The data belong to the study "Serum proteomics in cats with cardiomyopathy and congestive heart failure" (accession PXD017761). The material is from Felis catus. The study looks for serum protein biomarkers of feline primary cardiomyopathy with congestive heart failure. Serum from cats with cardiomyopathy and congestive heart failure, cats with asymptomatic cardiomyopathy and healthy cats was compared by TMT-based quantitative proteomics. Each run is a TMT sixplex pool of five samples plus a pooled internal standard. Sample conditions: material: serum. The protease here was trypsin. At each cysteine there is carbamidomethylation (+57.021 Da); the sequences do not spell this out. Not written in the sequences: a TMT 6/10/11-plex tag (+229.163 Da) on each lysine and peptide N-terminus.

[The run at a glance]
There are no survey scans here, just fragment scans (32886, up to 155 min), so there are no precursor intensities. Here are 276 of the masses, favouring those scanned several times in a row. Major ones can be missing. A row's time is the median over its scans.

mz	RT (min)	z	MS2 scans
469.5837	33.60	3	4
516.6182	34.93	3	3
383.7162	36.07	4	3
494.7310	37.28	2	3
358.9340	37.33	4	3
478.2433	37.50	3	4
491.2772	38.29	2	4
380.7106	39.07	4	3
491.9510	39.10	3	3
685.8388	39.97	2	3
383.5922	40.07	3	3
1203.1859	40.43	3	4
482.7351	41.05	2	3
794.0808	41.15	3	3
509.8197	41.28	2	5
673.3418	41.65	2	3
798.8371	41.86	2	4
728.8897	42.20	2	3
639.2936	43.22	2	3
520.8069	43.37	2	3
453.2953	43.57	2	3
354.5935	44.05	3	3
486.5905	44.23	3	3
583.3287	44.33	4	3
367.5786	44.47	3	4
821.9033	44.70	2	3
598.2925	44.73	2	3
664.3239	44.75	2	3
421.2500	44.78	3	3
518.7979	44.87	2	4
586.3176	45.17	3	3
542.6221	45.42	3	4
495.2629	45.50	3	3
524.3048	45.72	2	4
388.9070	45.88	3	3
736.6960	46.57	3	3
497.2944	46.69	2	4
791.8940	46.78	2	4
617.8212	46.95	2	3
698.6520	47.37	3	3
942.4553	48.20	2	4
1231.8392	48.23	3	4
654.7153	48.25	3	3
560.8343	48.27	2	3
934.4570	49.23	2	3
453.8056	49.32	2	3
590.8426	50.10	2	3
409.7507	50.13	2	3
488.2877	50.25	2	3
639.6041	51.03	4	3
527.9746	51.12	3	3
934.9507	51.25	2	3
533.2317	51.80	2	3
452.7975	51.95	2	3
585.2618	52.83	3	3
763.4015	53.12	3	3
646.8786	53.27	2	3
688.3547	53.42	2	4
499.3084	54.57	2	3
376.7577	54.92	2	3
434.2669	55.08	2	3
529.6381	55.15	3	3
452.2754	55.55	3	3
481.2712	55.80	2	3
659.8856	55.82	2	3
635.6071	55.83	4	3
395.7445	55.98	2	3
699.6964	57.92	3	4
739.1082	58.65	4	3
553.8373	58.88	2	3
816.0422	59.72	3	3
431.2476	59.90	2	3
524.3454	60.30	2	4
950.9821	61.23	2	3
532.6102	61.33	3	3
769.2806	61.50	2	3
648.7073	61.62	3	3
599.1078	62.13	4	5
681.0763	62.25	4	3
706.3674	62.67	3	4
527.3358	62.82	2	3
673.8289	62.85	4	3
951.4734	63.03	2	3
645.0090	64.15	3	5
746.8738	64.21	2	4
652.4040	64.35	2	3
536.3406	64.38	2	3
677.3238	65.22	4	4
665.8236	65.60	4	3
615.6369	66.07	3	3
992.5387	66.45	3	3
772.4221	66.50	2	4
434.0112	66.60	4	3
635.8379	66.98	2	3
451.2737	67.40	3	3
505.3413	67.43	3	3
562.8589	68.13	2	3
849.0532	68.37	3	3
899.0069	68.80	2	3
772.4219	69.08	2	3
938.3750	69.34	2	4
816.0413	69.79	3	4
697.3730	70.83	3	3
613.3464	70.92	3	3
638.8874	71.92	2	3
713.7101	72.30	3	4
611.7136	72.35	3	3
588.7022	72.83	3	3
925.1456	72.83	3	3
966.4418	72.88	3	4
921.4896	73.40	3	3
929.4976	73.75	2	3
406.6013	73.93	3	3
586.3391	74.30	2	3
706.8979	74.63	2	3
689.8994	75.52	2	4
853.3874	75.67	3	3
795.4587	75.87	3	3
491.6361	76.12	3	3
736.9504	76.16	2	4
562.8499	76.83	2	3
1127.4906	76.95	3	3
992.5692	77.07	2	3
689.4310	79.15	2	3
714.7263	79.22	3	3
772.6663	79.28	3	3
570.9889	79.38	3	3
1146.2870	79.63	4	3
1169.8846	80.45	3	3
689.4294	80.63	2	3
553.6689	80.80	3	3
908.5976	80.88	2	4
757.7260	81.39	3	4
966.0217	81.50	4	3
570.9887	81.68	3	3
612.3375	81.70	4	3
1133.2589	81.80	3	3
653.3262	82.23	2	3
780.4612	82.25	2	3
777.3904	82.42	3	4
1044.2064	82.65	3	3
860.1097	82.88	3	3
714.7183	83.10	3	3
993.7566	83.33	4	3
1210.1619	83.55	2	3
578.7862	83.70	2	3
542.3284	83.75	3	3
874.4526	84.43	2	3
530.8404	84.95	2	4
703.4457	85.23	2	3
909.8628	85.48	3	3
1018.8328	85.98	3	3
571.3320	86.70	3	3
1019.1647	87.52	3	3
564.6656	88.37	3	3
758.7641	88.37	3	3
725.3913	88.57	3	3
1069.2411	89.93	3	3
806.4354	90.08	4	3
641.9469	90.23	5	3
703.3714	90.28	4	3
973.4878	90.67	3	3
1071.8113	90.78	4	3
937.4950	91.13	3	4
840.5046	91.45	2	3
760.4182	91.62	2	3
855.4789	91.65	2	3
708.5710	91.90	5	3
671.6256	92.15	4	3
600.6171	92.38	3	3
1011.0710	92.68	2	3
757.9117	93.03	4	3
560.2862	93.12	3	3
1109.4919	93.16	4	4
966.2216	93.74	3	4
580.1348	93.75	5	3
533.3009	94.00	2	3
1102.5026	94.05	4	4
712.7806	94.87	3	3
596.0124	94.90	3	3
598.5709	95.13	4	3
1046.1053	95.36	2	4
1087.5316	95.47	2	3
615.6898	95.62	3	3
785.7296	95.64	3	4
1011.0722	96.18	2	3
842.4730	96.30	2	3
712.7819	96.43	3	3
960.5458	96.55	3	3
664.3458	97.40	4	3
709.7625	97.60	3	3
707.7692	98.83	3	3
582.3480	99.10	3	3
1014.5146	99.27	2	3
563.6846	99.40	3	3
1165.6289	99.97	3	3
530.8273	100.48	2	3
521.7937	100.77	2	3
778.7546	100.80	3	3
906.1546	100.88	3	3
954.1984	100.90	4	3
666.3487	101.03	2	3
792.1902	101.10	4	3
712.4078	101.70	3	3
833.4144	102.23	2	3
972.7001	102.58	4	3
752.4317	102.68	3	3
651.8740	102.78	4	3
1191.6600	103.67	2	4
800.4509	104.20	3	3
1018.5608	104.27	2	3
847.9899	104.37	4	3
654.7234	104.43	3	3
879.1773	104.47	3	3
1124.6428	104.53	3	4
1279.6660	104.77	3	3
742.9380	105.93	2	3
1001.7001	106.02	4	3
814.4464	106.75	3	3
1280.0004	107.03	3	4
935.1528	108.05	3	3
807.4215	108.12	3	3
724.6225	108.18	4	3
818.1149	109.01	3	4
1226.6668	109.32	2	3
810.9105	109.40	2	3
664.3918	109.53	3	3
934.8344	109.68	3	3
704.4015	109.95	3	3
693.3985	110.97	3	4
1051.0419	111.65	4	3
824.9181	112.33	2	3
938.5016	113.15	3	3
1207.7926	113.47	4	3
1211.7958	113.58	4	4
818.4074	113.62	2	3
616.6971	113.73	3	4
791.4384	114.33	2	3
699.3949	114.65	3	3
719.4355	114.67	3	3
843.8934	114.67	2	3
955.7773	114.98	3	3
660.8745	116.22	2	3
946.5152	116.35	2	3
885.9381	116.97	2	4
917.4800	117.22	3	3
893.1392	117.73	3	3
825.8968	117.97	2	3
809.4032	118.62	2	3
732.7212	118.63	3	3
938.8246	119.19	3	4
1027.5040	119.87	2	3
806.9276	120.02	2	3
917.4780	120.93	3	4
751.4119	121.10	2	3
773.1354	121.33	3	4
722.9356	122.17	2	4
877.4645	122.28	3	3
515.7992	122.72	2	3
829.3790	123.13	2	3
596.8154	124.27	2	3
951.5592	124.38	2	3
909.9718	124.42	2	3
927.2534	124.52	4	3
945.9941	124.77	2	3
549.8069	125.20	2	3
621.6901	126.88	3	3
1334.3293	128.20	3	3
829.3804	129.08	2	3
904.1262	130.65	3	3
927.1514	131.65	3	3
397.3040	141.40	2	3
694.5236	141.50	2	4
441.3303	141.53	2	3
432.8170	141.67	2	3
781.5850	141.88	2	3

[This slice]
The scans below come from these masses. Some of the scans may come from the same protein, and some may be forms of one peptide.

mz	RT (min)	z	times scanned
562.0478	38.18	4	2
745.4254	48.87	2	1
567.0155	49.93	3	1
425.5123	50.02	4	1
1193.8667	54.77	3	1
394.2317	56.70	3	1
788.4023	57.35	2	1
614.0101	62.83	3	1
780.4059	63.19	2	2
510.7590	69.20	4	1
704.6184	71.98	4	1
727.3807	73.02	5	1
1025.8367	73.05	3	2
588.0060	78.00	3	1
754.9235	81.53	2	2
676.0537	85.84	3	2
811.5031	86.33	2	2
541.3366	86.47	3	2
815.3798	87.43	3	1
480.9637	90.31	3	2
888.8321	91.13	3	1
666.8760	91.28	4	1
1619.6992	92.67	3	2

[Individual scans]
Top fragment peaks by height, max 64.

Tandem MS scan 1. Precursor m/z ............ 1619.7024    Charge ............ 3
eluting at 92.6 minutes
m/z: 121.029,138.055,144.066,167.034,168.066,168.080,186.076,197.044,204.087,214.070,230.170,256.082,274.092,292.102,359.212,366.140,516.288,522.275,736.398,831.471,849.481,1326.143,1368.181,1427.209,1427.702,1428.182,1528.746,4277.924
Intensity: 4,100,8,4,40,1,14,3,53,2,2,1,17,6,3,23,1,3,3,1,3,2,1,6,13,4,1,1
Assignment: no peptide assigned

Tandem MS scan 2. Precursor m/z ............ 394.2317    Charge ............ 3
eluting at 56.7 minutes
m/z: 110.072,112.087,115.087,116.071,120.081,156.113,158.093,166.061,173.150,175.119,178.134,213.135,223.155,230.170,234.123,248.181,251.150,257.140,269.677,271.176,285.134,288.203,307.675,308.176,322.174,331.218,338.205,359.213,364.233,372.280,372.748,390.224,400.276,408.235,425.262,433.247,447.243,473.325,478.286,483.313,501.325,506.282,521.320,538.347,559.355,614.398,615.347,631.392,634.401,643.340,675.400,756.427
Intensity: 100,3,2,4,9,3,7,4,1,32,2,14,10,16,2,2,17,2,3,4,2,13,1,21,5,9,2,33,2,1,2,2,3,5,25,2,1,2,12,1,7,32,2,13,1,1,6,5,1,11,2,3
Assignment: EFHLHLR
Match probability: 0.99
Next best: nothing close
Annotated peaks:
110.072 imm. H
112.087 imm. R-NH3
120.081 imm. F
158.093 y(1)-NH3
175.119 y(1)
213.135 y(3)^2+
223.155 internal HL-CO
230.170 intact tag
251.150 internal HL
257.140 internal FH-CO
269.677 y(4)^2+
271.176 y(2)-NH3
285.134 internal FH
288.203 y(2)
322.174 b(3)^2+
331.218 a(1)
338.205 y(5)^2+
359.213 b(1)
364.233 internal LHL
408.235 y(3)-NH3
425.262 y(3)
447.243 b(5)^2+
478.286 a(2)
506.282 b(2)
521.320 y(4)-NH3
538.347 y(4)
615.347 a(3)
643.340 b(3)
675.400 y(5)
756.427 b(4)

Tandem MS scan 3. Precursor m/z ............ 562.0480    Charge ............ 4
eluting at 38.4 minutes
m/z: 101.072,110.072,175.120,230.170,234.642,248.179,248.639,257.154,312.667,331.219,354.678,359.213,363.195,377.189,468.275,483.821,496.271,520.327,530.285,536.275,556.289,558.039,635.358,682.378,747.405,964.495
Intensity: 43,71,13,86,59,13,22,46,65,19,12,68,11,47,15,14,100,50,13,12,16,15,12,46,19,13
Assignment: EHQEENQKEN[+0.9840]KGS
Match probability: 0.45
Next best: nothing close
Annotated peaks:
101.072 imm. Q
110.072 imm. H
230.170 intact tag
248.639 b(2)^2+
312.667 b(3)^2+
331.219 a(1)
359.213 b(1)
377.189 b(4)^2+
468.275 a(2)
496.271 b(2)
520.327 y(3)
635.358 y(4)
682.378 y(8)^2+

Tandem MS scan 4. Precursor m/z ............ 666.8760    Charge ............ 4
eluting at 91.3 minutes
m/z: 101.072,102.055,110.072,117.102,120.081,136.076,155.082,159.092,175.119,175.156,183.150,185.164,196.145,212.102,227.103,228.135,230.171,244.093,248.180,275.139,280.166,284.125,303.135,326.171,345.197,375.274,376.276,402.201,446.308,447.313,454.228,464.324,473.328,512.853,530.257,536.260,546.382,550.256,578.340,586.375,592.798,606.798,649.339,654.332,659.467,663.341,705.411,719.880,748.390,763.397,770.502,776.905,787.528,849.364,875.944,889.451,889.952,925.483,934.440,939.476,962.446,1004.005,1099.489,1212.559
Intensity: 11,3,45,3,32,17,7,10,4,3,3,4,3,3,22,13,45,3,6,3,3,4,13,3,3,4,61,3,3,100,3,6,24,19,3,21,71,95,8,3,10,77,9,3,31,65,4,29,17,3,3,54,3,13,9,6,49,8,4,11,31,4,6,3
Assignment: DAESCGLHLLLGGPEVQLVAK
Match probability: 0.99
Next best: nothing close
Annotated peaks:
101.072 imm. Q
102.055 imm. E
110.072 imm. H
155.082 internal GP
212.102 internal GGP
227.103 internal PE
228.135 internal VQ
230.171 intact tag
284.125 internal GPE
326.171 internal PEV
345.197 b(1)
376.276 y(1)
447.313 y(2)
454.228 internal PEVQ
546.382 y(3)
550.256 b(8)^2+
606.798 b(9)^2+
654.332 b(10)-H2O^2+
659.467 y(4)
663.341 b(10)^2+
719.880 b(11)^2+
748.390 b(12)^2+
770.502 y(5)-NH3
776.905 b(13)^2+
787.528 y(5)
849.364 b(6)
889.952 b(15)^2+
962.446 b(7)

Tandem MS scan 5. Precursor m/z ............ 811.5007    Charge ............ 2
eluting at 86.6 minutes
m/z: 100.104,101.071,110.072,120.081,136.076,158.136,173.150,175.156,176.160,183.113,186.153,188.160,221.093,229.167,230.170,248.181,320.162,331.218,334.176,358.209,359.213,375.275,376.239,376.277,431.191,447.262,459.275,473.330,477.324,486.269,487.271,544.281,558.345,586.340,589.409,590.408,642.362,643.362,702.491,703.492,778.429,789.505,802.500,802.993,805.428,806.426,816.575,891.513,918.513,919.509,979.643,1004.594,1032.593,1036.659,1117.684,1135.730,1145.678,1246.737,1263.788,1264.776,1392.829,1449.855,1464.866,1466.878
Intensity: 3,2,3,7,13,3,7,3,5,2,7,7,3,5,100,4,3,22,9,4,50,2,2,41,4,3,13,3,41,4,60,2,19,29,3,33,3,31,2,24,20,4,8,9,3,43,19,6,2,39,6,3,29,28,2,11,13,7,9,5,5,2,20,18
Assignment: EQVGYLLLTK
Match probability: 0.99
Next best: nothing close
Annotated peaks:
101.071 imm. Q
136.076 imm. Y
221.093 internal GY
230.170 intact tag
320.162 internal VGY
331.218 a(1)
334.176 internal GYL
359.213 b(1)
376.277 y(1)
447.262 internal GYLL
459.275 a(2)
477.324 y(2)
487.271 b(2)
558.345 a(3)
586.340 b(3)
590.408 y(3)
643.362 b(4)
703.492 y(4)
778.429 a(5)
802.500 prec-H2O^2+
802.993 prec-NH3^2+
806.426 b(5)
816.575 y(5)
891.513 a(6)
919.509 b(6)
979.643 y(6)
1004.594 a(7)
1032.593 b(7)
1036.659 y(7)
1117.684 a(8)
1135.730 y(8)
1145.678 b(8)
1246.737 b(9)
1263.788 y(9)

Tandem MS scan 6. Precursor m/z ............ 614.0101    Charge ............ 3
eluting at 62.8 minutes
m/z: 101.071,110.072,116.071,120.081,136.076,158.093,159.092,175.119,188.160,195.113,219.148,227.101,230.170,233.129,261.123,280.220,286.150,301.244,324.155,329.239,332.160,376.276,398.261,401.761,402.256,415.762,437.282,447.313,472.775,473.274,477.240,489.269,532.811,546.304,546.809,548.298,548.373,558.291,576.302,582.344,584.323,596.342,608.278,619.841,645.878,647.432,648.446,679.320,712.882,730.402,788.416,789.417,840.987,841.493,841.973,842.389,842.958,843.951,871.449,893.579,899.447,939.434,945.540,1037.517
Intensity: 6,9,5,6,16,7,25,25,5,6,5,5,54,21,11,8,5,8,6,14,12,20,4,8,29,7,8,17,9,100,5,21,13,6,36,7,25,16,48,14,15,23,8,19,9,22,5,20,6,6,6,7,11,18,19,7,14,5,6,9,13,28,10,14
Assignment: KTDGSYGAWIQR
Match probability: 0.99
Next best: nothing close
Annotated peaks:
101.071 imm. Q
136.076 imm. Y
158.093 y(1)-NH3
159.092 imm. W
175.119 y(1)
230.170 intact tag
286.150 y(2)-NH3
402.256 b(3)^2+
546.809 b(6)-H2O^2+
584.323 b(7)^2+
619.841 b(8)^2+
712.882 b(9)^2+
730.402 y(6)
1037.517 y(9)
Apparently also in the isolation window: VCSPPEPYAMQSSR [z=3] - y(4) 477.240, b(2) 489.269, b(3) 576.302, y(5) 608.278, y(6) 679.320, y(7) 842.389, b(6) 899.447, y(8) 939.434

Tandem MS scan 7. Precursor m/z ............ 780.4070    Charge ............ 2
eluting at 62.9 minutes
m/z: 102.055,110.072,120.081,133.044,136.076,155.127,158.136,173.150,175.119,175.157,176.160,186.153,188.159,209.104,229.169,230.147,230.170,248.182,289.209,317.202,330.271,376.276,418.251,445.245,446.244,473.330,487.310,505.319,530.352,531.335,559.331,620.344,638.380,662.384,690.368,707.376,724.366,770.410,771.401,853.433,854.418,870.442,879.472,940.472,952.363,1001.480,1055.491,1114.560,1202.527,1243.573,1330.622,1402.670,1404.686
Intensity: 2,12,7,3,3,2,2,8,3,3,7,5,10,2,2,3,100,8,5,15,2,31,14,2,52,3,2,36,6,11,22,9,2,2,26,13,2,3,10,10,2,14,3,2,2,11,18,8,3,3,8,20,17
Assignment: SEIMYSDEK
Match probability: 0.99
Next best: nothing close
Annotated peaks:
102.055 imm. E
136.076 imm. Y
230.170 intact tag
289.209 a(1)
317.202 b(1)
376.276 y(1)
418.251 a(2)
446.244 b(2)
487.310 y(2)-H2O
505.319 y(2)
531.335 a(3)
559.331 b(3)
620.344 y(3)
690.368 b(4)
707.376 y(4)
771.401 prec-H2O^2+
853.433 b(5)
870.442 y(5)
940.472 b(6)
1001.480 y(6)
1055.491 b(7)
1114.560 y(7)

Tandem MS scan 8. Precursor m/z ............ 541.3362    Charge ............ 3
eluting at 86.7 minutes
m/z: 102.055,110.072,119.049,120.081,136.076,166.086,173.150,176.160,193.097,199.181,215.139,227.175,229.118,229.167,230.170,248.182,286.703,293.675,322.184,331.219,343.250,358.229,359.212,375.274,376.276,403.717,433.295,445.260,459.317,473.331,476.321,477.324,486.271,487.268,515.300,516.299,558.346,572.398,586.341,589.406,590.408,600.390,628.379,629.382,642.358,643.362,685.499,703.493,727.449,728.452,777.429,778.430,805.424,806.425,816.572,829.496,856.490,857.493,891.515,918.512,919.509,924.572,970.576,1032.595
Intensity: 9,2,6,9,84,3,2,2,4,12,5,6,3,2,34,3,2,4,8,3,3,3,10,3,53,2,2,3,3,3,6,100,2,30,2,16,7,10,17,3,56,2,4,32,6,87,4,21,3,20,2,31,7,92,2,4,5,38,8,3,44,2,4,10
Same neutral mass as scan 5, at another charge and at about the same time. Recurring here: scan 5's b(5), b(6), b(7), y(1), y(2), y(3), y(4) and y(5).
Assignment: EQVGYLLLTK
Match probability: 0.99
Next best: nothing close
Annotated peaks:
102.055 imm. E
136.076 imm. Y
199.181 internal LL-CO
215.139 internal LT
227.175 internal LL
230.170 intact tag
286.703 y(3)-H2O^2+
331.219 a(1)
359.212 b(1)
376.276 y(1)
459.317 y(2)-H2O
477.324 y(2)
487.268 b(2)
558.346 a(3)
572.398 y(3)-H2O
586.341 b(3)
590.408 y(3)
643.362 b(4)
703.493 y(4)
778.430 a(5)
806.425 b(5)
816.572 y(5)
891.515 a(6)
919.509 b(6)
1032.595 b(7)

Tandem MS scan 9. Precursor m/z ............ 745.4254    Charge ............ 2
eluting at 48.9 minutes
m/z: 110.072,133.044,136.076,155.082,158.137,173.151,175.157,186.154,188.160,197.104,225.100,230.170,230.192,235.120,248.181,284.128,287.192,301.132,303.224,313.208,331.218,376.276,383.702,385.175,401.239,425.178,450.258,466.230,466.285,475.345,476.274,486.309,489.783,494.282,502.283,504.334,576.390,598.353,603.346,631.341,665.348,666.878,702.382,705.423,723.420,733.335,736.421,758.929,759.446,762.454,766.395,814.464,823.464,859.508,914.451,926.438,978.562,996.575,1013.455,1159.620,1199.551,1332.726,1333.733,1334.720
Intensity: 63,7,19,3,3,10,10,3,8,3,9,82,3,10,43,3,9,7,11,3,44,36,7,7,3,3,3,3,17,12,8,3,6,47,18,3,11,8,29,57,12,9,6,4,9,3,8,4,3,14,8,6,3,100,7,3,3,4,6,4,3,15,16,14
Assignment: TYHPGETVK
Match probability: 0.99
Next best: nothing close
Annotated peaks:
110.072 imm. H
136.076 imm. Y
155.082 internal PG
230.170 intact tag
235.120 internal HP
301.132 internal YH
303.224 a(1)
331.218 b(1)
376.276 y(1)
385.175 internal PGET
466.285 a(2)
475.345 y(2)
476.274 b(2)-H2O
489.783 y(7)-H2O^2+
494.282 b(2)
576.390 y(3)
603.346 a(3)
631.341 b(3)
736.421 prec-H2O^2+
762.454 y(5)
859.508 y(6)
914.451 b(6)
978.562 y(7)-H2O
996.575 y(7)
1159.620 y(8)

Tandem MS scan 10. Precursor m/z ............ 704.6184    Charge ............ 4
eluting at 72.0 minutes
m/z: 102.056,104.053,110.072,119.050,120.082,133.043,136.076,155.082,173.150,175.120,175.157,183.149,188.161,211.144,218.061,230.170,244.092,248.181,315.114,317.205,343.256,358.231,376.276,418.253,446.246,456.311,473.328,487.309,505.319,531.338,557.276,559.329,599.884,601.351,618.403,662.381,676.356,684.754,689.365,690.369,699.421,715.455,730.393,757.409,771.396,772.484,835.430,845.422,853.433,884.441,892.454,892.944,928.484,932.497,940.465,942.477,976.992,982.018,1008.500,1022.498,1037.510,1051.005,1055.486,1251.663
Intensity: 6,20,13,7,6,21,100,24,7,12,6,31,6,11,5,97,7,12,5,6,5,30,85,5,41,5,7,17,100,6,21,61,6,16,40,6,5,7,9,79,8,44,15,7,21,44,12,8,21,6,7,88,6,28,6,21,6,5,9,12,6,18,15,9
Against scan 7, this peptide measures about 1255.65 Da heavier. Recurring here: that scan's b(2), b(3), b(4), b(5), b(6), b(7), y(1) and y(2).
Assignment: SEIMYSDEKQDVCGPLEK
Match probability: 0.99
Next best: nothing close
Annotated peaks:
102.056 imm. E
104.053 imm. M
133.043 imm. C(cam)
136.076 imm. Y
155.082 internal GP
183.149 internal PL-CO
211.144 internal PL
218.061 internal CG
230.170 intact tag
244.092 internal QD
315.114 internal CGP
317.205 b(1)
358.231 y(4)^2+
376.276 y(1)
418.253 a(2)
446.246 b(2)
487.309 y(2)-H2O
505.319 y(2)
531.338 a(3)
559.329 b(3)
601.351 internal KQD
618.403 y(3)
689.365 internal SDEK
690.369 b(4)
715.455 y(4)
730.393 internal DEKQ
771.396 b(9)^2+
772.484 y(5)
835.430 b(10)^2+
853.433 b(5)
892.944 b(11)^2+
940.465 b(6)
942.477 b(12)^2+
982.018 y(13)^2+
1022.498 b(13)^2+
1051.005 b(14)^2+
1055.486 b(7)

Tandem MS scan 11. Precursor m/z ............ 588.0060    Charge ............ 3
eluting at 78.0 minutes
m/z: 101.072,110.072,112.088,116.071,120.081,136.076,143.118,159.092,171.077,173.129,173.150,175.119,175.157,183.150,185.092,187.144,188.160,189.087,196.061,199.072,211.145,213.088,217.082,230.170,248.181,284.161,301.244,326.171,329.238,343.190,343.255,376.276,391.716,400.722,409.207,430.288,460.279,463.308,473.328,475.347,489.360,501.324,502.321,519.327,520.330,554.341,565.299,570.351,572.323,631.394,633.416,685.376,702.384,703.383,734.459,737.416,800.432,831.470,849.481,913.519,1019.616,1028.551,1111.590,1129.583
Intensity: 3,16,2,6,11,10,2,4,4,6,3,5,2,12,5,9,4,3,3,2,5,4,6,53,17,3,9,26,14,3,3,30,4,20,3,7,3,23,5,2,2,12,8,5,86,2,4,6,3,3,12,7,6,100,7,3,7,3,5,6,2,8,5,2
Assignment: VTASDPLDTLGSK
Match probability: 0.99
Next best: nothing close
Annotated peaks:
183.150 internal PL-CO
185.092 internal DP-CO
189.087 internal DT-CO
199.072 internal DT-H2O
211.145 internal PL
213.088 internal DP
217.082 internal DT
230.170 intact tag
301.244 a(1)
326.171 internal DPL
329.238 b(1)
376.276 y(1)
430.288 b(2)
463.308 y(2)
473.328 a(3)
501.324 b(3)
502.321 y(3)-H2O
520.330 y(3)
570.351 b(4)-H2O
633.416 y(4)
685.376 b(5)-H2O
703.383 b(5)
734.459 y(5)
800.432 b(6)
831.470 y(6)-H2O
849.481 y(6)
913.519 b(7)
1028.551 b(8)
1111.590 b(9)-H2O
1129.583 b(9)

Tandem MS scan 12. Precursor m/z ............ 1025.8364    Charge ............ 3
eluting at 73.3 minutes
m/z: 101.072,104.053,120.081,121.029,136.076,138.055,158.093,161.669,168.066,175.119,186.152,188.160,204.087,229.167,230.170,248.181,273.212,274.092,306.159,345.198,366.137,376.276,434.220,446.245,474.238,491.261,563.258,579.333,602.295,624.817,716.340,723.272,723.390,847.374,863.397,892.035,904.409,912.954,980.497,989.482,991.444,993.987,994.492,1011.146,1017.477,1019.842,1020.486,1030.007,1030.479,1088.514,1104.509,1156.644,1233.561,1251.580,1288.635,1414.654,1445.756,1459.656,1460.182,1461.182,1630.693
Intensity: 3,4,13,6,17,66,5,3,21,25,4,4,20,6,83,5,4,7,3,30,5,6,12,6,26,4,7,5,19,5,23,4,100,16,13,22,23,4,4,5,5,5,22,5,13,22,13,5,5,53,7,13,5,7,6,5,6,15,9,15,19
Assignment: DEQNMGLSFYTDKPQATQEQMR
Match probability: 0.99
Next best: nothing close
Annotated peaks:
101.072 imm. Q
104.053 imm. M
120.081 imm. F
136.076 imm. Y
158.093 y(1)-NH3
175.119 y(1)
230.170 intact tag
306.159 y(2)
345.198 b(1)
434.220 y(3)
446.245 a(2)
474.238 b(2)
563.258 y(4)
602.295 b(3)
716.340 b(4)
723.390 y(10)^2+
847.374 b(5)
863.397 y(7)
904.409 b(6)
912.954 y(13)^2+
989.482 a(7)
991.444 y(8)
994.492 b(13)^2+
1017.477 b(7)
1019.842 prec-H2O^3+
1030.007 y(15)^2+
1088.514 y(9)
1104.509 b(8)
1233.561 b(9)-H2O
1251.580 b(9)
1414.654 b(10)
1445.756 y(10)
1630.693 b(12)

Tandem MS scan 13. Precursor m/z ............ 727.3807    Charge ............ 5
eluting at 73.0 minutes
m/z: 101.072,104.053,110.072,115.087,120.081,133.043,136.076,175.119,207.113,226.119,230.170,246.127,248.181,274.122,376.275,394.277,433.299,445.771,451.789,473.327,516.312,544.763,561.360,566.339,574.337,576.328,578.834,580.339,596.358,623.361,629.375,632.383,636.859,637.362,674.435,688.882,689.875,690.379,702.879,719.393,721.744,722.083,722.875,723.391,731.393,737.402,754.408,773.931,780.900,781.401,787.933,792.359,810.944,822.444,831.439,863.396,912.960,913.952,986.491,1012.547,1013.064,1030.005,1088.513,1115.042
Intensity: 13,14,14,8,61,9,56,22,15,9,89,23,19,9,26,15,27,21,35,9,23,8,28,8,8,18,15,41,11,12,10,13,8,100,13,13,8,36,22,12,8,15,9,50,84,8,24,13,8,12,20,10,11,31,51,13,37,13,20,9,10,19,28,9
Against scan 12, the neutral mass is about 557.38 Da heavier. Shared peaks include scan 12's y(1), y(7), y(9), y(10)^2+, y(13)^2+ and y(15)^2+.
Assignment: SLKDEQNMGLSFYTDKPQATQEQMR
Match probability: 0.99
Next best: nothing close
Annotated peaks:
101.072 imm. Q
104.053 imm. M
120.081 imm. F
136.076 imm. Y
175.119 y(1)
226.119 internal PQ
230.170 intact tag
394.277 b(3)^2+
451.789 b(4)^2+
516.312 b(5)^2+
544.763 y(9)^2+
574.337 internal TDK
580.339 b(6)^2+
637.362 b(7)^2+
702.879 b(8)^2+
722.875 b(9)-NH3^2+
723.391 y(10)^2+
731.393 b(9)^2+
737.402 internal YTDK
780.900 y(11)^2+
781.401 y(11)^2+ isotope
787.933 b(10)^2+
792.359 y(6)
822.444 b(11)-H2O^2+
831.439 b(11)^2+
863.396 y(7)
912.960 y(13)^2+
986.491 y(14)^2+
1030.005 y(15)^2+
1088.513 y(9)
1115.042 y(17)^2+

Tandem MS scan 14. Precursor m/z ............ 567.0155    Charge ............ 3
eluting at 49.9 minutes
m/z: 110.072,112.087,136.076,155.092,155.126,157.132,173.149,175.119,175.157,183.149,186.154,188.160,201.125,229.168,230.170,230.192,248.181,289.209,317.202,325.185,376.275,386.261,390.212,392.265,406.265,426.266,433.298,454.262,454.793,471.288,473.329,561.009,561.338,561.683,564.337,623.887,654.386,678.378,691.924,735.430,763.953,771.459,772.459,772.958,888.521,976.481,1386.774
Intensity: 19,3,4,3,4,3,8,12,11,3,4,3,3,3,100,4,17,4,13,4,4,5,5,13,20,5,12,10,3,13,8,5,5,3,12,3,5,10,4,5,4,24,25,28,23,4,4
Assignment: SHKPLNMGK
Match probability: 0.99
Next best: nothing close
Annotated peaks:
110.072 imm. H
230.170 intact tag
289.209 a(1)
317.202 b(1)
325.185 internal PLN
376.275 y(1)
406.265 b(3)^2+
426.266 a(2)
433.298 y(2)
454.262 b(2)
454.793 b(4)^2+
561.009 prec-H2O^3+
561.338 prec-NH3^3+
564.337 y(3)
678.378 y(4)
691.924 y(8)^2+
888.521 y(6)

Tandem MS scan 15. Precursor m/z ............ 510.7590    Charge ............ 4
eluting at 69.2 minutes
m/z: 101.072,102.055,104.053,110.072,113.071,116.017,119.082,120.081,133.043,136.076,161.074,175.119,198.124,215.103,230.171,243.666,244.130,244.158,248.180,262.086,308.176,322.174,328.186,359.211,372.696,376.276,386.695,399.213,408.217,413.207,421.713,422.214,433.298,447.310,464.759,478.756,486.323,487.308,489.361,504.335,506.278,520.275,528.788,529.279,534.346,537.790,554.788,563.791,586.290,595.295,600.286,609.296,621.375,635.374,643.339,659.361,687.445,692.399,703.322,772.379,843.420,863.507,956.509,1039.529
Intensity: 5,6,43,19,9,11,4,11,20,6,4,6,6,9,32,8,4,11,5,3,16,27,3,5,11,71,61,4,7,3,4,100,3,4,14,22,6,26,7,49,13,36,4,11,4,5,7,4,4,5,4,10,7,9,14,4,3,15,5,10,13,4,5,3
Assignment: EFHEAITCMGMQK
Match probability: 0.99
Next best: nothing close
Annotated peaks:
101.072 imm. Q
102.055 imm. E
104.053 imm. M
110.072 imm. H
120.081 imm. F
133.043 imm. C(cam)
230.171 intact tag
244.158 y(2)-NH3^2+
262.086 internal TC
322.174 b(3)^2+
359.211 b(1)
376.276 y(1)
386.695 b(4)^2+
413.207 b(5)-H2O^2+
422.214 b(5)^2+
478.756 b(6)^2+
486.323 y(2)-H2O
487.308 y(2)-NH3
504.335 y(2)
506.278 b(2)
520.275 b(7)-H2O^2+
529.279 b(7)^2+
600.286 b(8)-H2O^2+
609.296 b(8)^2+
635.374 y(3)
643.339 b(3)
692.399 y(4)
703.322 b(10)^2+
772.379 b(4)
843.420 b(5)
956.509 b(6)

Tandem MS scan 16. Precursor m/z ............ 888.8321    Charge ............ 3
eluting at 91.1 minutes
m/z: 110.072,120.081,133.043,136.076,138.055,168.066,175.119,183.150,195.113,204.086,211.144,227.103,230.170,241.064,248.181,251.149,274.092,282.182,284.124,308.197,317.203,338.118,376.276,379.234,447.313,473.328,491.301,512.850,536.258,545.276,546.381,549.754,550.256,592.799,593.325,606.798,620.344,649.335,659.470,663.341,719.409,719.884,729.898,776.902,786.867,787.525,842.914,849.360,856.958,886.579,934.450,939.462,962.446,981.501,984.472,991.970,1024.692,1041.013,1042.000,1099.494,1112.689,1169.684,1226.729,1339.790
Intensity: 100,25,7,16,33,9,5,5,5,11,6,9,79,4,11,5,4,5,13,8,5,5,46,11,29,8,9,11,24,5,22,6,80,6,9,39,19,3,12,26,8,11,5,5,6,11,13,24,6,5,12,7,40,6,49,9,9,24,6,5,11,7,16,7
The same neutral mass as scan 4, in a different charge state and at about the same time. The peaks in common include that scan's b(10)^2+, b(11)^2+, b(13)^2+, y(1), y(2), y(3), y(4) and y(5).
Assignment: DAESCGLHLLLGGPEVQLVAK
Match probability: 0.99
Next best: nothing close
Annotated peaks:
110.072 imm. H
133.043 imm. C(cam)
227.103 internal PE
230.170 intact tag
251.149 internal LH
284.124 internal GPE
317.203 a(1)
376.276 y(1)
447.313 y(2)
545.276 b(3)
546.381 y(3)
550.256 b(8)^2+
606.798 b(9)^2+
659.470 y(4)
663.341 b(10)^2+
719.884 b(11)^2+
776.902 b(13)^2+
787.525 y(5)
849.360 b(6)
934.450 a(7)
962.446 b(7)
1099.494 b(8)
1112.689 y(8)
1226.729 y(10)

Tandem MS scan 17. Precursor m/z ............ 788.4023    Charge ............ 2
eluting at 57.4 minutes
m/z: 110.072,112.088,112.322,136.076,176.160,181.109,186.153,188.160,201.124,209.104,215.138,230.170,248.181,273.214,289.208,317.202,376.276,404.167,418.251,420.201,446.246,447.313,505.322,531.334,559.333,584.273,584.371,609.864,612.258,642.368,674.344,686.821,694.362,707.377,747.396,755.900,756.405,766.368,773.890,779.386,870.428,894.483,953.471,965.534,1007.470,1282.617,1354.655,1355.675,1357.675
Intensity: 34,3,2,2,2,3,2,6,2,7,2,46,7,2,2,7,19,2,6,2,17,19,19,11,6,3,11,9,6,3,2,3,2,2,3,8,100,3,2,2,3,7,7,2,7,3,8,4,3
Against scan 7, this peptide measures about 15.99 Da heavier. Recurring here: scan 7's b(1), b(2), b(3), y(1), y(2), y(4) and y(5).
Assignment: SEIM[+15.9949]YSDEK
Match probability: 0.99
Next best: nothing close
Annotated peaks:
136.076 imm. Y
230.170 intact tag
289.208 a(1)
317.202 b(1)
376.276 y(1)
418.251 a(2)
446.246 b(2)
505.322 y(2)
531.334 a(3)
559.333 b(3)
642.368 b(4)-CH4SO
707.377 y(4)
756.405 prec-CH4SO^2+
779.386 prec-H2O^2+
870.428 y(5)
953.471 y(6)-CH4SO

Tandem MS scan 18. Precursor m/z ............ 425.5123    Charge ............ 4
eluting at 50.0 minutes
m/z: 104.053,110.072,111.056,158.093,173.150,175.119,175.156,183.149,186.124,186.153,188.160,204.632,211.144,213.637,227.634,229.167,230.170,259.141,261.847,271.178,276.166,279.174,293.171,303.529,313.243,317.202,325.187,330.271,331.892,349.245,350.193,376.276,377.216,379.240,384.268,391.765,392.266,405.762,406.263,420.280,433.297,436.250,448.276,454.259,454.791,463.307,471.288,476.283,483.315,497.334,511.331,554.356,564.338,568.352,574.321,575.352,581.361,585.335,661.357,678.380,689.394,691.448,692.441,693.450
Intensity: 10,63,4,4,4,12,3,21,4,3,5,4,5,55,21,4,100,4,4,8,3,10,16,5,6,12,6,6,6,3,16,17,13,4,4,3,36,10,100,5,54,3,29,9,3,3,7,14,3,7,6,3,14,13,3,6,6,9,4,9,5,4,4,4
The same neutral mass as scan 14, in a different charge state and at about the same time. Recurring here: that scan's b(1), b(2), b(3)^2+, b(4)^2+, y(1), y(2), y(3) and y(4).
Assignment: SHKPLNMGK
Match probability: 0.99
Next best: nothing close
Annotated peaks:
104.053 imm. M
110.072 imm. H
183.149 internal PL-CO
211.144 internal PL
227.634 b(2)^2+
230.170 intact tag
271.178 b(3)^3+
303.529 b(4)^3+
317.202 b(1)
325.187 internal PLN
376.276 y(1)
379.240 b(6)^3+
406.263 b(3)^2+
433.297 y(2)
436.250 b(2)-H2O
454.259 b(2)
454.791 b(4)^2+
511.331 b(5)^2+
564.338 y(3)
568.352 b(6)^2+
661.357 y(4)-NH3
678.380 y(4)
Apparently also in the isolation window: FAHNVVTTR [z=3] - y(1) 175.119, y(2) 276.166, y(3) 377.216, b(2) 448.276, y(4) 476.283, y(5) 575.352, b(3) 585.335, y(6) 689.394

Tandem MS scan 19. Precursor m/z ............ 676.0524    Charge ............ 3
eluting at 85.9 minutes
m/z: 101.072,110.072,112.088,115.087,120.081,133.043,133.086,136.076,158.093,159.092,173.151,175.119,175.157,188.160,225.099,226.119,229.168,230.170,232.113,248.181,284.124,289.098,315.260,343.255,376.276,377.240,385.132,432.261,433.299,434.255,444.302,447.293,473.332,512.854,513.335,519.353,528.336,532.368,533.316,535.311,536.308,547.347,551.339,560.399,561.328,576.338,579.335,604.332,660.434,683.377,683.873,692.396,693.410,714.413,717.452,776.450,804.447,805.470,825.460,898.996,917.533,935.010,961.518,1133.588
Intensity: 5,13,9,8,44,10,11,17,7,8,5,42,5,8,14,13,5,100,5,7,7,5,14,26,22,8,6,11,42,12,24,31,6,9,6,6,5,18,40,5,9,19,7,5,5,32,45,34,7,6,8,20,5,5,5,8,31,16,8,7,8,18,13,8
Assignment: FGLLGEDGDKTFLR
Match probability: 0.99
Next best: nothing close
Annotated peaks:
112.088 imm. R-NH3
120.081 imm. F
158.093 y(1)-NH3
175.119 y(1)
230.170 intact tag
377.240 b(1)
434.255 b(2)
447.293 y(5)^2+
519.353 a(3)
533.316 y(7)^2+
547.347 b(3)
660.434 b(4)
683.873 y(10)^2+
717.452 b(5)
825.460 y(13)^2+
961.518 b(7)
1133.588 b(9)

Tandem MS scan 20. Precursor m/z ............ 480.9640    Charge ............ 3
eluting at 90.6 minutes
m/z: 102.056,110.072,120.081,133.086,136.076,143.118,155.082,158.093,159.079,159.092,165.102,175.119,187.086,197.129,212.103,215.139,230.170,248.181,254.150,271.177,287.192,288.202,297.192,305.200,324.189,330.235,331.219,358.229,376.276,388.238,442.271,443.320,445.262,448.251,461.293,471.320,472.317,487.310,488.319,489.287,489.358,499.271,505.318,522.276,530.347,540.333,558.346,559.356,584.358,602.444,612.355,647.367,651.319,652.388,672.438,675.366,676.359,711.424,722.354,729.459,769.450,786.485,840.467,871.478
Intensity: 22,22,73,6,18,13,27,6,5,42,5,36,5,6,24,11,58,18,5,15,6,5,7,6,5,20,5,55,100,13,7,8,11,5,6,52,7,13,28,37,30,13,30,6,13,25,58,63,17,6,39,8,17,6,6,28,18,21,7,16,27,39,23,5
Assignment: GALSPGGLASLLR
Match probability: 0.99
Next best: nothing close
Annotated peaks:
158.093 y(1)-NH3
175.119 y(1)
212.103 internal PGG
230.170 intact tag
271.177 y(2)-NH3
287.192 b(1)
288.202 y(2)
330.235 a(2)
358.229 b(2)
442.271 y(9)^2+
443.320 a(3)
488.319 y(4)
530.347 a(4)
540.333 b(4)-H2O
558.346 b(4)
559.356 y(5)
672.438 y(6)
729.459 y(7)
769.450 b(7)
786.485 y(8)

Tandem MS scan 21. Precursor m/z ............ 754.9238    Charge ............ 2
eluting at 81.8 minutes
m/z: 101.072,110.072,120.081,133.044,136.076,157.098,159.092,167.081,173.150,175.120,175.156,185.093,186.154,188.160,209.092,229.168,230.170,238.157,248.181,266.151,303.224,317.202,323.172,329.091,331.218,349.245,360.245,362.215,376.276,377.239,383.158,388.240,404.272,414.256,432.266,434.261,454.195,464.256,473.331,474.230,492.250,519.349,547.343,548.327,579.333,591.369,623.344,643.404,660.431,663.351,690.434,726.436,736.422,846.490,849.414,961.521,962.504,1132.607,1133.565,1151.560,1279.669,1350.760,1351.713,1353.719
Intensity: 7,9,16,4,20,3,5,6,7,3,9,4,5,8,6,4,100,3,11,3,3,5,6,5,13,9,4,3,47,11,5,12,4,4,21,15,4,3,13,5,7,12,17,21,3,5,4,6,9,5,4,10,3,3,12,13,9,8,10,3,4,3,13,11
Compared with scan 19, this peptide measures about 517.30 Da lighter. The peaks in common include that scan's b(1), b(2), b(3), b(4), b(7) and b(9).
Assignment: FGLLGEDGDK
Match probability: 0.99
Next best: nothing close
Annotated peaks:
120.081 imm. F
230.170 intact tag
349.245 a(1)
376.276 y(1)
377.239 b(1)
434.261 b(2)
519.349 a(3)
547.343 b(3)
548.327 y(3)
660.431 b(4)
663.351 y(4)
846.490 b(6)
849.414 y(6)
961.521 b(7)
962.504 y(7)
1132.607 y(9)
1133.565 b(9)

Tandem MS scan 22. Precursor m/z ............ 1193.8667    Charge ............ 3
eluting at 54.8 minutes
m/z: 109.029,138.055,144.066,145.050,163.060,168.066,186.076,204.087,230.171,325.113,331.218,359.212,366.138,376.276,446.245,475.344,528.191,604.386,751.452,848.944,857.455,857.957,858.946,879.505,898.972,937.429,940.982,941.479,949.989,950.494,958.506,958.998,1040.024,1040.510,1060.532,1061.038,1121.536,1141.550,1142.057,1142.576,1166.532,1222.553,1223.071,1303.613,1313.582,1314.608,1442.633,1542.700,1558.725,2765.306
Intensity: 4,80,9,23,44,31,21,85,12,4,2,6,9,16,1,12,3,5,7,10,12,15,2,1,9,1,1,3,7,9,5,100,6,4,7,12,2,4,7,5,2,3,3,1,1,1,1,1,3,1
Assignment: ESNSSTQFEVK carrying about 1865 Da of N-glycan of unsettled composition, taking the precursor as the M+1 isotope peak
Match probability: 0.90
Next best: nothing close
Annotated peaks:
138.055 ox HexNAc fragment
144.066 ox HexNAc fragment
168.066 ox HexNAc-2H2O
186.076 ox HexNAc-H2O
204.087 ox HexNAc
230.171 intact tag
331.218 a(1)
359.212 b(1)
366.138 ox HexHexNAc
376.276 y(1)
446.245 b(2)
475.344 y(2)
528.191 ox Hex2HexNAc
604.386 y(3)
751.452 y(4)
857.455 Y0^2+
857.957 Y0^2+ isotope
879.505 y(5)
958.998 Y1^2+
1060.532 Y2^2+
1061.038 Y2^2+ isotope
1303.613 Y5^2+

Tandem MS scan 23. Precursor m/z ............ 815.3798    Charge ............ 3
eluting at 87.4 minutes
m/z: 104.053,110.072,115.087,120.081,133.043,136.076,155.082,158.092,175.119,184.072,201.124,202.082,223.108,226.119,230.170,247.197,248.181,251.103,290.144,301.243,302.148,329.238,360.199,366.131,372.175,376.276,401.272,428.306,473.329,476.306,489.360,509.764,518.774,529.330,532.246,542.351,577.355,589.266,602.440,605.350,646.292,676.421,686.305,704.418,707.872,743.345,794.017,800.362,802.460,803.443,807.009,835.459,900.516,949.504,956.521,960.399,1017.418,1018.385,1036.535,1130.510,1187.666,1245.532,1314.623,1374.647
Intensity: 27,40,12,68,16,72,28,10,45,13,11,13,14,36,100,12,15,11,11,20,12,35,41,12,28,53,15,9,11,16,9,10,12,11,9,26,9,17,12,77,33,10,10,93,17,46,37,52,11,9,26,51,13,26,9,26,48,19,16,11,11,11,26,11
Assignment: VFEVMNSYDLGCGPGGGDNAR
Match probability: 0.99
Next best: nothing close
Annotated peaks:
104.053 imm. M
120.081 imm. F
133.043 imm. C(cam)
136.076 imm. Y
155.082 internal GP
158.092 y(1)-NH3
175.119 y(1)
184.072 internal NS-H2O
202.082 internal NS
223.108 internal SY-CO
230.170 intact tag
251.103 internal SY
301.243 a(1)
329.238 b(1)
360.199 y(3)
366.131 internal SYD
372.175 y(8)^2+
476.306 b(2)
532.246 y(5)
577.355 a(3)
589.266 y(6)
605.350 b(3)
646.292 y(7)
676.421 a(4)
704.418 b(4)
743.345 y(8)
800.362 y(9)
835.459 b(5)
949.504 b(6)
960.399 y(10)
1017.418 y(11)
1036.535 b(7)
1130.510 y(12)
1245.532 y(13)
1314.623 b(9)

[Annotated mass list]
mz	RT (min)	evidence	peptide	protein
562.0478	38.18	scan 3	EHQEENQKEN[+0.9840]KGS (only a guess)	ORM1, if the peptide is right
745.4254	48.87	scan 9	TYHPGETVK	C4a anaphylatoxin (A0ABI7YU38)
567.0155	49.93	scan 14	SHKPLNMGK	C4a anaphylatoxin (A0ABI7YU38)
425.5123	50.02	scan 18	SHKPLNMGK	C4a anaphylatoxin (A0ABI7YU38)
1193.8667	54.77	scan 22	ESNSSTQFEVK carrying about 1865 Da of N-glycan of unsettled composition, taking the precursor as the M+1 isotope peak	C4a anaphylatoxin (A0ABI7YU38)
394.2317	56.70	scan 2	EFHLHLR	C4a anaphylatoxin (A0ABI7YU38)
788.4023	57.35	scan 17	SEIM[+15.9949]YSDEK	ORM1
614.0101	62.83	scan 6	KTDGSYGAWIQR	C4a anaphylatoxin (A0ABI7YU38)
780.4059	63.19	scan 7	SEIMYSDEK	ORM1
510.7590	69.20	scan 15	EFHEAITCMGMQK	ORM1
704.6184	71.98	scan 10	SEIMYSDEKQDVCGPLEK	ORM1
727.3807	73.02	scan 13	SLKDEQNMGLSFYTDKPQATQEQMR	ORM1
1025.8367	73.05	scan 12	DEQNMGLSFYTDKPQATQEQMR	ORM1
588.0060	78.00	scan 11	VTASDPLDTLGSK	C4a anaphylatoxin (A0ABI7YU38)
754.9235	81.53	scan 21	FGLLGEDGDK	C4a anaphylatoxin (A0ABI7YU38)
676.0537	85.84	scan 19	FGLLGEDGDKTFLR	C4a anaphylatoxin (A0ABI7YU38)
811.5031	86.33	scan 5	EQVGYLLLTK	ORM1
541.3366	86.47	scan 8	EQVGYLLLTK	ORM1
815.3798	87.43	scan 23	VFEVMNSYDLGCGPGGGDNAR	C4a anaphylatoxin (A0ABI7YU38)
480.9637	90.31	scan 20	GALSPGGLASLLR	C4a anaphylatoxin (A0ABI7YU38)
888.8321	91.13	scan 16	DAESCGLHLLLGGPEVQLVAK	C4a anaphylatoxin (A0ABI7YU38)
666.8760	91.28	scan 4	DAESCGLHLLLGGPEVQLVAK	C4a anaphylatoxin (A0ABI7YU38)
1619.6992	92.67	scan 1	no label	-

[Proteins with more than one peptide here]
- Scans 2, 4, 6, 9, 11, 14, 16, 18, 19, 20, 21, 22 and 23: 11 peptides of C4a anaphylatoxin (A0ABI7YU38). These scans cover residues 198-218, 329-339, 389-402, 684-692, 719-748, 936-942, 1084-1109 and 1165-1176 of its 1848 residues.
- Scans 5, 7, 8, 10, 12, 13, 15 and 17: 6 peptides of Alpha-1-acid glycoprotein (ORM1, A0ABI7WZE4). These scans cover residues 114-123 and 133-188 of its 201 residues. Scan 3 may belong here too.